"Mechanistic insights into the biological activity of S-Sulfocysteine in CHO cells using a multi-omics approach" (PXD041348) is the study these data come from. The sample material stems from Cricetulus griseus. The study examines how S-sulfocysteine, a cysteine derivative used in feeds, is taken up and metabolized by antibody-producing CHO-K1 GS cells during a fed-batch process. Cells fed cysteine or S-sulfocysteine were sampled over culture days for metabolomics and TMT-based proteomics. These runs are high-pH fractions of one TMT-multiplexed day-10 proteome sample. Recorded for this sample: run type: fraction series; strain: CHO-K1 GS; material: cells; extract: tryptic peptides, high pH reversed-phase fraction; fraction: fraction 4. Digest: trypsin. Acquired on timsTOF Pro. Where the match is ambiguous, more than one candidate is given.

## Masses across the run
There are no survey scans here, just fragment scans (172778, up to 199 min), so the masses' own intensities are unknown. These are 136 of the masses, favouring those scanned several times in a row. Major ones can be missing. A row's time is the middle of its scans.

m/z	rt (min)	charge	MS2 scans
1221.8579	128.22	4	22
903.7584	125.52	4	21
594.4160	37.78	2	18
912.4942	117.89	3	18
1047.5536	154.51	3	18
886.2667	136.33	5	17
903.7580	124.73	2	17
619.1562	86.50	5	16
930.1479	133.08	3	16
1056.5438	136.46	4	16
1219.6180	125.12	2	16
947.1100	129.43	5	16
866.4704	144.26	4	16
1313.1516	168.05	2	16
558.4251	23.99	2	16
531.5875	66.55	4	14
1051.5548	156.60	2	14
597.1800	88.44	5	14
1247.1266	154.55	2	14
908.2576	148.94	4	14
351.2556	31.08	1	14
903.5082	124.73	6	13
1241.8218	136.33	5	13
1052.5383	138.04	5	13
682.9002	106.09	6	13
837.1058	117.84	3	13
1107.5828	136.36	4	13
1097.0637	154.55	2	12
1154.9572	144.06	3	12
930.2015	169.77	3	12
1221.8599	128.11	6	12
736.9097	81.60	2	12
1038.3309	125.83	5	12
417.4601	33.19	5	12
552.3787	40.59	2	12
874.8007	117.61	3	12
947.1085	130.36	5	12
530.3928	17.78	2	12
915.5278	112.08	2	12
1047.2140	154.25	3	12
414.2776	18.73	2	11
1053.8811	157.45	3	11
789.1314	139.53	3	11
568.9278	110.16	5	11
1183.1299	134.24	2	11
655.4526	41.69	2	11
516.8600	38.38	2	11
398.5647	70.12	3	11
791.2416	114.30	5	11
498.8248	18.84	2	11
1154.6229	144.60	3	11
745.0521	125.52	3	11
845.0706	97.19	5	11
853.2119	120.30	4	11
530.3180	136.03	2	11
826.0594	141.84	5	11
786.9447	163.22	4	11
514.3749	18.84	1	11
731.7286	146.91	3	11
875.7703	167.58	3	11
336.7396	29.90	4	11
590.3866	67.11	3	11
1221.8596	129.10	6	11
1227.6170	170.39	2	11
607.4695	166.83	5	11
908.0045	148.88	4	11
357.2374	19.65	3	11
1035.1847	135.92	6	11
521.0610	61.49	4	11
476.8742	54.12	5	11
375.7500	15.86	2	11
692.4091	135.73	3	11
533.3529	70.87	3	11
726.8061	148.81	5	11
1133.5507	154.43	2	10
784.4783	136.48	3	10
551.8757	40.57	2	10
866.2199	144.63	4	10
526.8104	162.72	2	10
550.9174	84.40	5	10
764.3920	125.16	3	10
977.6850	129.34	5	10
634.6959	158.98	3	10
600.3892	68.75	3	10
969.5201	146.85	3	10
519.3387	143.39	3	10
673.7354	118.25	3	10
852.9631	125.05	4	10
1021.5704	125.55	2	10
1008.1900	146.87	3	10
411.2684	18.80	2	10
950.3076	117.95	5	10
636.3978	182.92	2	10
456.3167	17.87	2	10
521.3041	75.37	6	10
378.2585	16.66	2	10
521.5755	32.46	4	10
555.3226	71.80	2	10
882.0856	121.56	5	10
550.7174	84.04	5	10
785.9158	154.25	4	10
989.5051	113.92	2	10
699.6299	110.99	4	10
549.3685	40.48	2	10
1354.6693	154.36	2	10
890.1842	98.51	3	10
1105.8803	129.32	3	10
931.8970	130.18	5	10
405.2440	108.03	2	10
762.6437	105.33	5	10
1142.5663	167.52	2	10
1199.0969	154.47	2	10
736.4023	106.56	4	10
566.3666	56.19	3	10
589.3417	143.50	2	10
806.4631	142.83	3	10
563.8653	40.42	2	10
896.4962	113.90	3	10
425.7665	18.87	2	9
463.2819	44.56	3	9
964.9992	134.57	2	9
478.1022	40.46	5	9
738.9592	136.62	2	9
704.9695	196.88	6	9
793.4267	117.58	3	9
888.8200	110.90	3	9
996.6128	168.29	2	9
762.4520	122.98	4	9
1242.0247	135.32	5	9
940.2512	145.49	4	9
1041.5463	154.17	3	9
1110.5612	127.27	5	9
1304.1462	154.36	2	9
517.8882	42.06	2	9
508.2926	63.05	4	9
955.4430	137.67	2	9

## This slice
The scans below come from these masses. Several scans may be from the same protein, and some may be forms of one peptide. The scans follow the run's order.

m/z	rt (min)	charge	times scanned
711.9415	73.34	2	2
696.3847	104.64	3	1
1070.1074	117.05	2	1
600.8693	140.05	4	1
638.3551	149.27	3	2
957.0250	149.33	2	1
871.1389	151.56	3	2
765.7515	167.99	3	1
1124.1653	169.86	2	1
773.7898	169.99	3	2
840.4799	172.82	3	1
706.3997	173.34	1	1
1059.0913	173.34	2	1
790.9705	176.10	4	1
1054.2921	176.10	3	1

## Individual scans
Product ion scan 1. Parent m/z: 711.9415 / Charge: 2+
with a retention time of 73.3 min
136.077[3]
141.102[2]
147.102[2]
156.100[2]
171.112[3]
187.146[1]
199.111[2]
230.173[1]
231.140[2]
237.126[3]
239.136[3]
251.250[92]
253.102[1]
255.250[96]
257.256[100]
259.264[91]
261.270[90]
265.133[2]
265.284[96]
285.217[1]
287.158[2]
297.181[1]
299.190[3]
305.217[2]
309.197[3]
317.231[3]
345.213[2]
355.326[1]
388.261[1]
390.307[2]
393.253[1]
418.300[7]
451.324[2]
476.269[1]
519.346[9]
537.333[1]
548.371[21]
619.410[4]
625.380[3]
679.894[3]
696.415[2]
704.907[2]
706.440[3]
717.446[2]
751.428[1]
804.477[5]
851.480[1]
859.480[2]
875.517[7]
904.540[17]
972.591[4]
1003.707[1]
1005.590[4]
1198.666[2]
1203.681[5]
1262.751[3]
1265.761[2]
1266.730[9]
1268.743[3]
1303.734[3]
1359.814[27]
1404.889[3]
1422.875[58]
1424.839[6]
Potential peptides:
  [TMTpro]-ITPTSAPK[TMTpro] 90%
Fragment annotation: prec 1422.875, y2 548.371, y6 904.540, b2 519.346, b1 418.300, b6 875.517, b5 804.477, y7 1005.590, y3 619.410, y4 706.440, a1 390.307, intact tag 305.217, b4 717.446, y1 451.324, y4-NH3^2 345.213

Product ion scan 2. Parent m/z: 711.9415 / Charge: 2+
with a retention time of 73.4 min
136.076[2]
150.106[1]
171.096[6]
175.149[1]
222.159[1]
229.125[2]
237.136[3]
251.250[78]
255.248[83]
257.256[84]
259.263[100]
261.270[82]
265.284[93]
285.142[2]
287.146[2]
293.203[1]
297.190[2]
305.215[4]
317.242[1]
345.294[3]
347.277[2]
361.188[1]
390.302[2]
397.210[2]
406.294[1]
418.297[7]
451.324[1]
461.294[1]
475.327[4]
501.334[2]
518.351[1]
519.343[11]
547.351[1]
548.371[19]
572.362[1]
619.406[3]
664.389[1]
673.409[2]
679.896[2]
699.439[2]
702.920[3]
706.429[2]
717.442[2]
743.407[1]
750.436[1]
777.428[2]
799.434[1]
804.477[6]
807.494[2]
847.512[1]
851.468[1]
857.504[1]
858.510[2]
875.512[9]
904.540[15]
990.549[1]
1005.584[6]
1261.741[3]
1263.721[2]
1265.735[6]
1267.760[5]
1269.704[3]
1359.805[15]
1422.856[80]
Same precursor as scan 1 and at about the same time. Recurring here: scan 1's b5, b6, y1, y2, y3, y4, y6 and y7.
Potential peptides:
  [TMTpro]-ITPTSAPK[TMTpro] 90%
Fragment annotation: y2 548.371, y6 904.540, b2 519.343, b6 875.512, b1 418.297, y7 1005.584, b5 804.477, intact tag 305.215, y3 619.406, y4 706.429, a1 390.302, b4 717.442, b4-H2O 699.439, y5 807.494, b2-H2O 501.334, a6 847.512, y1 451.324, b6-H2O 857.504

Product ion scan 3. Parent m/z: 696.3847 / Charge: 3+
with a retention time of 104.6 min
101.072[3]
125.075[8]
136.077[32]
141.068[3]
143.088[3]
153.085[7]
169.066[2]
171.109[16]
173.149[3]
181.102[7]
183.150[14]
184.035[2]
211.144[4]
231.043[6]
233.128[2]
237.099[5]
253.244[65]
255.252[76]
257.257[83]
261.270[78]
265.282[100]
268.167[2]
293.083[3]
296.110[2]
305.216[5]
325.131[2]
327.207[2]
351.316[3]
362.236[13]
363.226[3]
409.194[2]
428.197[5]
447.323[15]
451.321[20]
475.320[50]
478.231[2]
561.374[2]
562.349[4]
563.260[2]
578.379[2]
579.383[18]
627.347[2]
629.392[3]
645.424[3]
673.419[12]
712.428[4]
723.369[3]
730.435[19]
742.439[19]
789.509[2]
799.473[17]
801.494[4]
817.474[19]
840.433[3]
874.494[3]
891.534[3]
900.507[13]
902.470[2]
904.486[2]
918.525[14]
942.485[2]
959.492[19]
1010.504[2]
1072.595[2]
Potential peptides:
  [TMTpro]-GLPTGSTPLGC[Carbamidomethyl]YQK[TMTpro] 99%
Fragment annotation: b2 475.320, immonium Y 136.077, y1 451.321, b5 730.435, y3 742.439, y5 959.492, b6 817.474, y2 579.383, b6-H2O 799.473, a2 447.323, b7 918.525, b1 362.236, b7-H2O 900.507, b4 673.419, intact tag 305.216, internal PLGC[Carbamidomethyl] 428.197, y2-NH3 562.349, b5-H2O 712.428, immonium Q 101.072, a4 645.424, internal PLG 268.167, y4 902.470, y6 1072.595

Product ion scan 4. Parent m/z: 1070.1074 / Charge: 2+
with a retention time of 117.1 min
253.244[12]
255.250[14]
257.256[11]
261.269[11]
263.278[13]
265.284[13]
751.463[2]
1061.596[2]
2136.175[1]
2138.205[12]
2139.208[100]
Potential peptides:
  [TMTpro]-ALQSNSPMAALAATGK[TMTpro] 60%
Fragment annotation: prec 2139.208, prec-NH3^2 1061.596, y5 751.463

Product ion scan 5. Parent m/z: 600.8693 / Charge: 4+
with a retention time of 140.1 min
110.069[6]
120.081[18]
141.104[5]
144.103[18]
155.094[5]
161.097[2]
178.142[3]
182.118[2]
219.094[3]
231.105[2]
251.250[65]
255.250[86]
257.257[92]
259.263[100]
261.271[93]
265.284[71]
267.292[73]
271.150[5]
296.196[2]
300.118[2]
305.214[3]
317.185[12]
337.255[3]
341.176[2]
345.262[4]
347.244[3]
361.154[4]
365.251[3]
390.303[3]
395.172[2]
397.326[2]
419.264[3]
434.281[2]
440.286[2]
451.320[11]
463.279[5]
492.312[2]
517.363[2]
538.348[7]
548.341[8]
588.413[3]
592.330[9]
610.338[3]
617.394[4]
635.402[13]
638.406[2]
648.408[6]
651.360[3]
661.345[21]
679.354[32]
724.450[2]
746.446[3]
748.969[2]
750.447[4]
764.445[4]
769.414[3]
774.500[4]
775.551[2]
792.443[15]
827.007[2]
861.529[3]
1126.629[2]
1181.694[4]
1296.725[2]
Potential peptides:
  [TMTpro]-TGESILSLLK[TMTpro]DPSK[TMTpro] 90%
Fragment annotation: b4 679.354, b4-H2O 661.345, b5 792.443, y3 635.402, y1 451.320, b3 592.330, y2 538.348, y6^2 648.408, b2 463.279, y3-H2O 617.394, a5 764.445, intact tag 305.214, a4 651.360

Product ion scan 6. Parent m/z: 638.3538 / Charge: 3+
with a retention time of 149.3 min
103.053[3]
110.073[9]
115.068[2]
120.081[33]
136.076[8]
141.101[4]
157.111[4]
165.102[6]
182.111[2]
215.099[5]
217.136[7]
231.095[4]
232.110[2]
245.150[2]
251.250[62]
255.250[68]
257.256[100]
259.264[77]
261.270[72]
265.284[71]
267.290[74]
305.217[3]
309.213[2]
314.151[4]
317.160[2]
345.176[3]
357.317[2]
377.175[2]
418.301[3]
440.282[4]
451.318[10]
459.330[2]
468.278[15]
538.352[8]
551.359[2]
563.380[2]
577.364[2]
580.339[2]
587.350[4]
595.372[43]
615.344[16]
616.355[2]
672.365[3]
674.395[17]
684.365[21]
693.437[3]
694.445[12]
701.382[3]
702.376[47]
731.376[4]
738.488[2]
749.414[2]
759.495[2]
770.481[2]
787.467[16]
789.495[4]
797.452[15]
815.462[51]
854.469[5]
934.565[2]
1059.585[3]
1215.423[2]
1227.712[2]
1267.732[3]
Potential peptides:
  [TMTpro]-YFSLPFC[Carbamidomethyl]VGSK[TMTpro] 99%
Fragment annotation: b4 815.462, b3 702.376, y3 595.372, immonium F 120.081, b3-H2O 684.365, a4 787.467, b2 615.344, b4-H2O 797.452, b1 468.278, y4 694.445, y1 451.318, y2 538.352, immonium Y 136.076, y5 854.469, a2 587.350, a1 440.282, b6 1059.585, y3-H2O 577.364

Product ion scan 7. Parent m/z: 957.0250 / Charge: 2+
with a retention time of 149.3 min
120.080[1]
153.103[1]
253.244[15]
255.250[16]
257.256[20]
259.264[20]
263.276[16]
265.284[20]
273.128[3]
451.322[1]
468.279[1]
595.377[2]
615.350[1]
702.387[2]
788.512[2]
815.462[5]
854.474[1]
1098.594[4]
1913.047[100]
The same neutral mass as scan 6, in a different charge state and at about the same time. Shared peaks include scan 6's b1, b2, b3, b4, y1, y3 and y5.
Potential peptides:
  [TMTpro]-YFSLPFC[Carbamidomethyl]VGSK[TMTpro] 90%
Fragment annotation: prec 1913.047, b4 815.462, y7 1098.594, b3 702.387, y3 595.377, b2 615.350, immonium F 120.080, b1 468.279, y1 451.322, y5 854.474

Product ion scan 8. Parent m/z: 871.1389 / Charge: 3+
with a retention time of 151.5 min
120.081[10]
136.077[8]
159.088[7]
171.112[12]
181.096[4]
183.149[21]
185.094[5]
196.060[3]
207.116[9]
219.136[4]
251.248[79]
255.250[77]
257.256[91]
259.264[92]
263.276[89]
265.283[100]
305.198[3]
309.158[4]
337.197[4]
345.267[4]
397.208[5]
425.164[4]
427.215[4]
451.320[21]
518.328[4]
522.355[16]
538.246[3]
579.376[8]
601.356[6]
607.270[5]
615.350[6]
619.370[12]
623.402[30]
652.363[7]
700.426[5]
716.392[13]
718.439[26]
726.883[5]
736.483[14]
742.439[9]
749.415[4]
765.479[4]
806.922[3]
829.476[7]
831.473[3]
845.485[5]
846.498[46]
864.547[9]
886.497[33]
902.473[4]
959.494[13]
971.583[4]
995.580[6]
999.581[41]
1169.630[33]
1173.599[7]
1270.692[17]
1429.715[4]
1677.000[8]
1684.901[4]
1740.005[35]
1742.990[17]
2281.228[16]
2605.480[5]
Against scan 3, the neutral mass is about 524.26 Da heavier. Recurring here: scan 3's y1, y2, y3, y4 and y5. Shifted by that mass: that scan's b1 to 886.497 (b5 here), b2 to 999.581 (b6 here).
Potential peptides:
  [TMTpro]-YFTLGLPTGSTPLGC[Carbamidomethyl]YQK[TMTpro] 99%
Fragment annotation: b6 999.581, b5 886.497, y7 1169.630, y1 451.320, y8 1270.692, y5 959.494, b3 716.392, immonium F 120.081, y3 742.439, immonium Y 136.077, y2 579.376, b4 829.476, b2 615.350, y4 902.473, a6 971.583, y12^2 806.922

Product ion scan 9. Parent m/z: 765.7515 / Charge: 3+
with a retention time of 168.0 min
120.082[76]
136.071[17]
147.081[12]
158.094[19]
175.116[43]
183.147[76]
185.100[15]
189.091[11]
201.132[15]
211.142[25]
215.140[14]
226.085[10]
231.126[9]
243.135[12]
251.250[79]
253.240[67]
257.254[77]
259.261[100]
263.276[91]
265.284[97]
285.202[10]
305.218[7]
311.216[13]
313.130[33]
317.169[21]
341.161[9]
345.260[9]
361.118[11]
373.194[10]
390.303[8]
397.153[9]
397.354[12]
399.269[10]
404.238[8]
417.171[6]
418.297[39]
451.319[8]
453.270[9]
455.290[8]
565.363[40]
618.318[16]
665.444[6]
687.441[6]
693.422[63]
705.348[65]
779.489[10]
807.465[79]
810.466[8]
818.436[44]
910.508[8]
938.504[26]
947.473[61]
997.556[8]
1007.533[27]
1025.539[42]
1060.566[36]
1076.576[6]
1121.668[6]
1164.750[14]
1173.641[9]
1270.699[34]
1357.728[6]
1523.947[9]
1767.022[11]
Potential peptides:
  [TMTpro]-IFQNMSPLLELSSENLR 99%
Fragment annotation: b4 807.465, immonium F 120.082, internal PL-CO 183.147, y6 705.348, b3 693.422, y8 947.473, y7 818.436, y1 175.116, b6 1025.539, b2 565.363, b1 418.297, y9 1060.566, y11 1270.699, b6-H2O 1007.533, b5 938.504, internal PL 211.142, y1-NH3 158.094, y5 618.318, internal LE-CO 215.140, internal LE 243.135, internal PLLE 453.270, y10 1173.641, a5 910.508, a1 390.303, y12 1357.728

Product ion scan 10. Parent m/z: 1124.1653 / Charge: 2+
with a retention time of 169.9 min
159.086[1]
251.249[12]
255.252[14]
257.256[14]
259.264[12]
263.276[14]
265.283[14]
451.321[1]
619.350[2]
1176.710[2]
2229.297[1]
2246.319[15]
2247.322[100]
Potential peptides:
  [TMTpro]-QWPELIPTLVESVK[TMTpro] 60%
Fragment annotation: prec 2247.322, b2 619.350, y8 1176.710, y1 451.321

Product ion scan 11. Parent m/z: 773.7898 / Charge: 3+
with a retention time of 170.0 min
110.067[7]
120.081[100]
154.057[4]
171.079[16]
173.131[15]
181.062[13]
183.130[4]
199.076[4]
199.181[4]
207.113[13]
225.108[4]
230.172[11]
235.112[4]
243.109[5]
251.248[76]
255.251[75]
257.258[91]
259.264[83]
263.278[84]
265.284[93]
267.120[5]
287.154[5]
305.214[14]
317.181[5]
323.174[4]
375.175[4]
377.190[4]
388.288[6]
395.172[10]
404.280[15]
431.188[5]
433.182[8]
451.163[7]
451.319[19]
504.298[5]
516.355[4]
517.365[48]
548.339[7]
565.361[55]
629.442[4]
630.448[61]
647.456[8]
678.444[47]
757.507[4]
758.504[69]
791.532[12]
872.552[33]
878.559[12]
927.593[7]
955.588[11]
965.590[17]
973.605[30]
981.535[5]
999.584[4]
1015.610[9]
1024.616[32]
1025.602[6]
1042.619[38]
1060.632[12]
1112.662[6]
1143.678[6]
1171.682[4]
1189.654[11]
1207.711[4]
Potential peptides:
  [TMTpro]-VLLQNTSFFSSLLNK[TMTpro] 99%
Fragment annotation: immonium F 120.081, b4 758.504, b3 630.448, y2 565.361, b2 517.365, y3 678.444, b7-H2O 1042.619, b5 872.552, b6 973.605, y1 451.319, y6 965.590, b1 404.280, intact tag 305.214, y5 878.559, b7 1060.632, y4 791.532, b6-H2O 955.588, y2-NH3 548.339, y7 1112.662, internal QNTS 431.188, internal QN 243.109, b8 1207.711

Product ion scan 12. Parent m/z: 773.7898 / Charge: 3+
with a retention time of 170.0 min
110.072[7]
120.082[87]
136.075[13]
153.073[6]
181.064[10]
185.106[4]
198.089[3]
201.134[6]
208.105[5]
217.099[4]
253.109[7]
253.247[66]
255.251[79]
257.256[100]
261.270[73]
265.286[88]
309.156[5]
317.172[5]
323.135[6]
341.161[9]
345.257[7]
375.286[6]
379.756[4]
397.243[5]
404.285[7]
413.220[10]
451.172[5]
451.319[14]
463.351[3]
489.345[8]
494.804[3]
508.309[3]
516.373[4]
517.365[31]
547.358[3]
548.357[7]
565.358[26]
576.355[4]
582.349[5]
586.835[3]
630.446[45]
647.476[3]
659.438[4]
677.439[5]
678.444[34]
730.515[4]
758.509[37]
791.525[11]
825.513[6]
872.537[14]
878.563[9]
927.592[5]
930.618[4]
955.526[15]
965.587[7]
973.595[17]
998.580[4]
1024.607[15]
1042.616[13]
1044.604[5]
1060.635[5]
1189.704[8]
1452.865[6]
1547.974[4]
Same precursor as scan 11 and at about the same time. Recurring here: that scan's b6, b7, y1, y2, y3, y4, y5 and y6.
Potential peptides:
  [TMTpro]-VLLQNTSFFSSLLNK[TMTpro] 99%
Fragment annotation: immonium F 120.082, b3 630.446, b4 758.509, y3 678.444, b2 517.365, y2 565.358, b6 973.595, b5 872.537, y1 451.319, b7-H2O 1042.616, y4 791.525, y5 878.563, b8-H2O 1189.704, b1 404.285, y6 965.587, b7 1060.635, a4 730.515

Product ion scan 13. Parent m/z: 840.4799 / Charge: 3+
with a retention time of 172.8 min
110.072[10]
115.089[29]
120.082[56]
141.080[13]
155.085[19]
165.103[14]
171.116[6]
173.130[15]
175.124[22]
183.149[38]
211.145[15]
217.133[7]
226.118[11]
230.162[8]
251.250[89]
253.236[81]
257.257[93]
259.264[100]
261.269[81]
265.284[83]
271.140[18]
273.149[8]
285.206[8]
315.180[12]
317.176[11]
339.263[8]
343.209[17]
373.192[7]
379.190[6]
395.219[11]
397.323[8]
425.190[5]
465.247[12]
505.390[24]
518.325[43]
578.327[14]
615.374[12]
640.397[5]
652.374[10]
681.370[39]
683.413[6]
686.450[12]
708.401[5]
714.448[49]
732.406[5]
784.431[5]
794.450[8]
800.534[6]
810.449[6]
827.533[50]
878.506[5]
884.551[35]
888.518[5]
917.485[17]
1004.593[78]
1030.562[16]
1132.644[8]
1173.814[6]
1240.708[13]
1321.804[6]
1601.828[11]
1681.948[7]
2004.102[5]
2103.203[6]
Potential peptides:
  [TMTpro]-VNPVLGPQMFQPILPYVFR 99%
Fragment annotation: y8 1004.593, immonium F 120.082, b5 827.533, b4 714.448, b2 518.325, y5 681.370, b6 884.551, b9 1240.708, b3 615.374, a4 686.450, y9 1132.644, y6 794.450, internal PILPYV 683.413

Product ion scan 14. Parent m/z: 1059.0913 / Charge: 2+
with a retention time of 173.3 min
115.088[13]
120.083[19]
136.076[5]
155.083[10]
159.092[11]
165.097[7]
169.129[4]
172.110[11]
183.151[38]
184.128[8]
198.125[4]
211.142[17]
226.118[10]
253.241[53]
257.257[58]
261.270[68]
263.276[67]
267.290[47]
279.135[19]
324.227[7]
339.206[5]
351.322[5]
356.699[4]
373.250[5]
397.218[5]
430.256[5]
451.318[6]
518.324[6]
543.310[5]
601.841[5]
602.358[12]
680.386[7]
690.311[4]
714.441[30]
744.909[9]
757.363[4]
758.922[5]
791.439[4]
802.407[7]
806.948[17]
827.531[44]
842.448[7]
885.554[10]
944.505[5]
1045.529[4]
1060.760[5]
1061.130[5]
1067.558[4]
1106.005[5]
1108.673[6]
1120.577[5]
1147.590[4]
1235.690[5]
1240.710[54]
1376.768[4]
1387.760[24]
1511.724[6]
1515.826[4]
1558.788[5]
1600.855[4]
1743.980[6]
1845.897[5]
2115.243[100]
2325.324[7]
Against scan 13, the neutral mass is about 402.25 Da lighter. Shared peaks include that scan's b2, b4, b5 and b9. Moved by the same mass: scan 13's y8 to 602.358 (y5 here).
Potential peptides:
  [TMTpro]-VNPVLGPQMFQPILPY 75%
Fragment annotation: b9 1240.710, b5 827.531, b4 714.441, b10 1387.760, y2 279.135, immonium F 120.083, y5 602.358, internal PIL 324.227, b2 518.324, immonium Y 136.076, b11 1515.826

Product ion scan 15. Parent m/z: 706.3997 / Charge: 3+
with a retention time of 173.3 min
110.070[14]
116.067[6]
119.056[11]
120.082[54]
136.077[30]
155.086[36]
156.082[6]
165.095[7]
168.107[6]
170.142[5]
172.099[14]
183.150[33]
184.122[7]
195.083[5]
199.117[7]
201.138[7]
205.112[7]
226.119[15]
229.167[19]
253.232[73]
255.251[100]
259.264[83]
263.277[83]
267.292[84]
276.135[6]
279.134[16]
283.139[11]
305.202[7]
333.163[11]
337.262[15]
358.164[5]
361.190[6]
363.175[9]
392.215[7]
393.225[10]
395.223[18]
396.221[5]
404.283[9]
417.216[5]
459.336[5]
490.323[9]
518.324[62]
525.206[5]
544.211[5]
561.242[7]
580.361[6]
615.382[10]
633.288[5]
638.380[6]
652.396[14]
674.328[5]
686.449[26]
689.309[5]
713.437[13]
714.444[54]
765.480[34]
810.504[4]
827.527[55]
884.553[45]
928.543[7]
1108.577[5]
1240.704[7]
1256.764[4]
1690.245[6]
Relative to scan 13, the neutral mass is about 402.24 Da lighter. The peaks in common include that scan's b2, b3, b4, b5, b6 and b9. Shifted by that mass: scan 13's y5 to 279.134 (y2 here), y6 to 392.215 (y3 here).
Potential peptides:
  [TMTpro]-VNPVLGPQMFQPILPY 99%
Fragment annotation: b2 518.324, b5 827.527, b4 714.444, immonium F 120.082, b6 884.553, immonium Y 136.077, a4 686.449, y2 279.134, internal GPQ 283.139, b3 615.382, a2 490.323, b1 404.283, b9 1240.704, y3 392.215, internal LGPQ 396.221, b5-NH3 810.504

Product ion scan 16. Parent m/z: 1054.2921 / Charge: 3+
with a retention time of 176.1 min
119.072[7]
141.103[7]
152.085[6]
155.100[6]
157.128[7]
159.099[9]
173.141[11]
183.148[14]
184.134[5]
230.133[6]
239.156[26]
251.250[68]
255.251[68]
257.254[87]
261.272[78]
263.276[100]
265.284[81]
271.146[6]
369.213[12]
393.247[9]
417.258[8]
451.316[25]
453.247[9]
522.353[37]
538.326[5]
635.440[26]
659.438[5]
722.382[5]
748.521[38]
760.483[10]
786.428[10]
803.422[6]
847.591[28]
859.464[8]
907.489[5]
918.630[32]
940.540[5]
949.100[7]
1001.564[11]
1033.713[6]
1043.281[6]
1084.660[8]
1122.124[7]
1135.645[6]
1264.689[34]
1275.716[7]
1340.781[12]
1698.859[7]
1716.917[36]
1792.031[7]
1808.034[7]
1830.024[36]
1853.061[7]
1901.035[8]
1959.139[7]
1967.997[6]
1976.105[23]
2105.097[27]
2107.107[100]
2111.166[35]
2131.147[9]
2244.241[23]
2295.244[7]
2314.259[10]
Potential peptides:
  [TMTpro]-AGLITNFNEPINQIATQIAVLIAK[TMTpro] 99%
Fragment annotation: y4 748.521, y2 522.353, b14 1830.024, b13 1716.917, b9 1264.689, y6 918.630, y5 847.591, y3 635.440, y1 451.316, b19 2314.259, b5 760.483, internal PINQ 453.247, b15 1901.035, y15^2 949.100, b8 1135.645, b4 659.438

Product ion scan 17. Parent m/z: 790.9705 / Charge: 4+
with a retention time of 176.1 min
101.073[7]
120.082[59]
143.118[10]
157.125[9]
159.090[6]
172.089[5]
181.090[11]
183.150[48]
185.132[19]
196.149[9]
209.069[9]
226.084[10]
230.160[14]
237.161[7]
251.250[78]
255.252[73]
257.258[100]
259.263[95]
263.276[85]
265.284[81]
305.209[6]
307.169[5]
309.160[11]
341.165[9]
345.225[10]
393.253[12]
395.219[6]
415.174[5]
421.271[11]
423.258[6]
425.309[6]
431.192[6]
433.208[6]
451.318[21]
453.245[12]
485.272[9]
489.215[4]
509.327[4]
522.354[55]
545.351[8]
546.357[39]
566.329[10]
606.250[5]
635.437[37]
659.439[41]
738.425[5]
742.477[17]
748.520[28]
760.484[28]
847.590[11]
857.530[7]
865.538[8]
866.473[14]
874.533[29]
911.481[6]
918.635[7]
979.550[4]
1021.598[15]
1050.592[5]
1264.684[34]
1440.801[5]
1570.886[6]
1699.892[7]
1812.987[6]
Same neutral mass as scan 16, at another charge and at about the same time. Shared peaks include that scan's b5, b9, y1, y2, y3, y4, y5 and y6.
Potential peptides:
  [TMTpro]-AGLITNFNEPINQIATQIAVLIAK[TMTpro] 99%
Fragment annotation: immonium F 120.082, y2 522.354, b4 659.439, b3 546.357, y3 635.437, b9 1264.684, b6 874.533, y4 748.520, b5 760.484, y1 451.318, b5-H2O 742.477, b7 1021.598, internal PINQ 453.245, y5 847.590, internal PINQI 566.329, y6 918.635, b13-NH3 1699.892, b14-NH3 1812.987

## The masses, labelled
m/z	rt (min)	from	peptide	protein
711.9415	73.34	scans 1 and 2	[TMTpro]-ITPTSAPK[TMTpro]	Vesicle-associated membrane protein-associated protein B (G3GWU4)
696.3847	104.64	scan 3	[TMTpro]-GLPTGSTPLGC[Carbamidomethyl]YQK[TMTpro]	Gnpda1
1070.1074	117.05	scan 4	[TMTpro]-ALQSNSPMAALAATGK[TMTpro] (uncertain)	Vesicle-associated membrane protein-associated protein B (G3GWU4), if the peptide is right
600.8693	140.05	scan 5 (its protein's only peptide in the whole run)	[TMTpro]-TGESILSLLK[TMTpro]DPSK[TMTpro]	Dol-P-Man:Man(5)GlcNAc(2)-PP-Dol alpha-1,3-mannosyltransferase (A0A061I618) (rests on one peptide)
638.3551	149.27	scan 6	[TMTpro]-YFSLPFC[Carbamidomethyl]VGSK[TMTpro]	Tm9sf3
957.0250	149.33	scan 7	[TMTpro]-YFSLPFC[Carbamidomethyl]VGSK[TMTpro]	Tm9sf3
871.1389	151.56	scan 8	[TMTpro]-YFTLGLPTGSTPLGC[Carbamidomethyl]YQK[TMTpro]	Gnpda1
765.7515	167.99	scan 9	[TMTpro]-IFQNMSPLLELSSENLR	Ipo11
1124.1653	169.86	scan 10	[TMTpro]-QWPELIPTLVESVK[TMTpro] (uncertain)	Ipo11, if the peptide is right
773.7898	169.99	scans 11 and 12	[TMTpro]-VLLQNTSFFSSLLNK[TMTpro]	Ipo11
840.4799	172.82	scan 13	[TMTpro]-VNPVLGPQMFQPILPYVFR	Ipo11
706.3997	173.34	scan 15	[TMTpro]-VNPVLGPQMFQPILPY	Ipo11
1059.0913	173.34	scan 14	[TMTpro]-VNPVLGPQMFQPILPY (uncertain)	Ipo11, if the peptide is right
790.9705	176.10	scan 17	[TMTpro]-AGLITNFNEPINQIATQIAVLIAK[TMTpro]	Ipo11
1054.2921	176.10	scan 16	[TMTpro]-AGLITNFNEPINQIATQIAVLIAK[TMTpro]	Ipo11

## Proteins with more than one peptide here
- Scans 3 and 8: 2 peptides of Glucosamine-6-phosphate isomerase (Gnpda1, A0A8C2N460). These scans cover residues 34-51 of its 289 residues.
- Scans 9, 11, 12, 13, 15, 16 and 17: 5 peptides of Importin-11 (Ipo11, A0A9J7JFL0). These scans cover residues 92-115, 688-704, 758-776 and 798-812 of its 867 residues. Scans 10 and 14 may belong here too.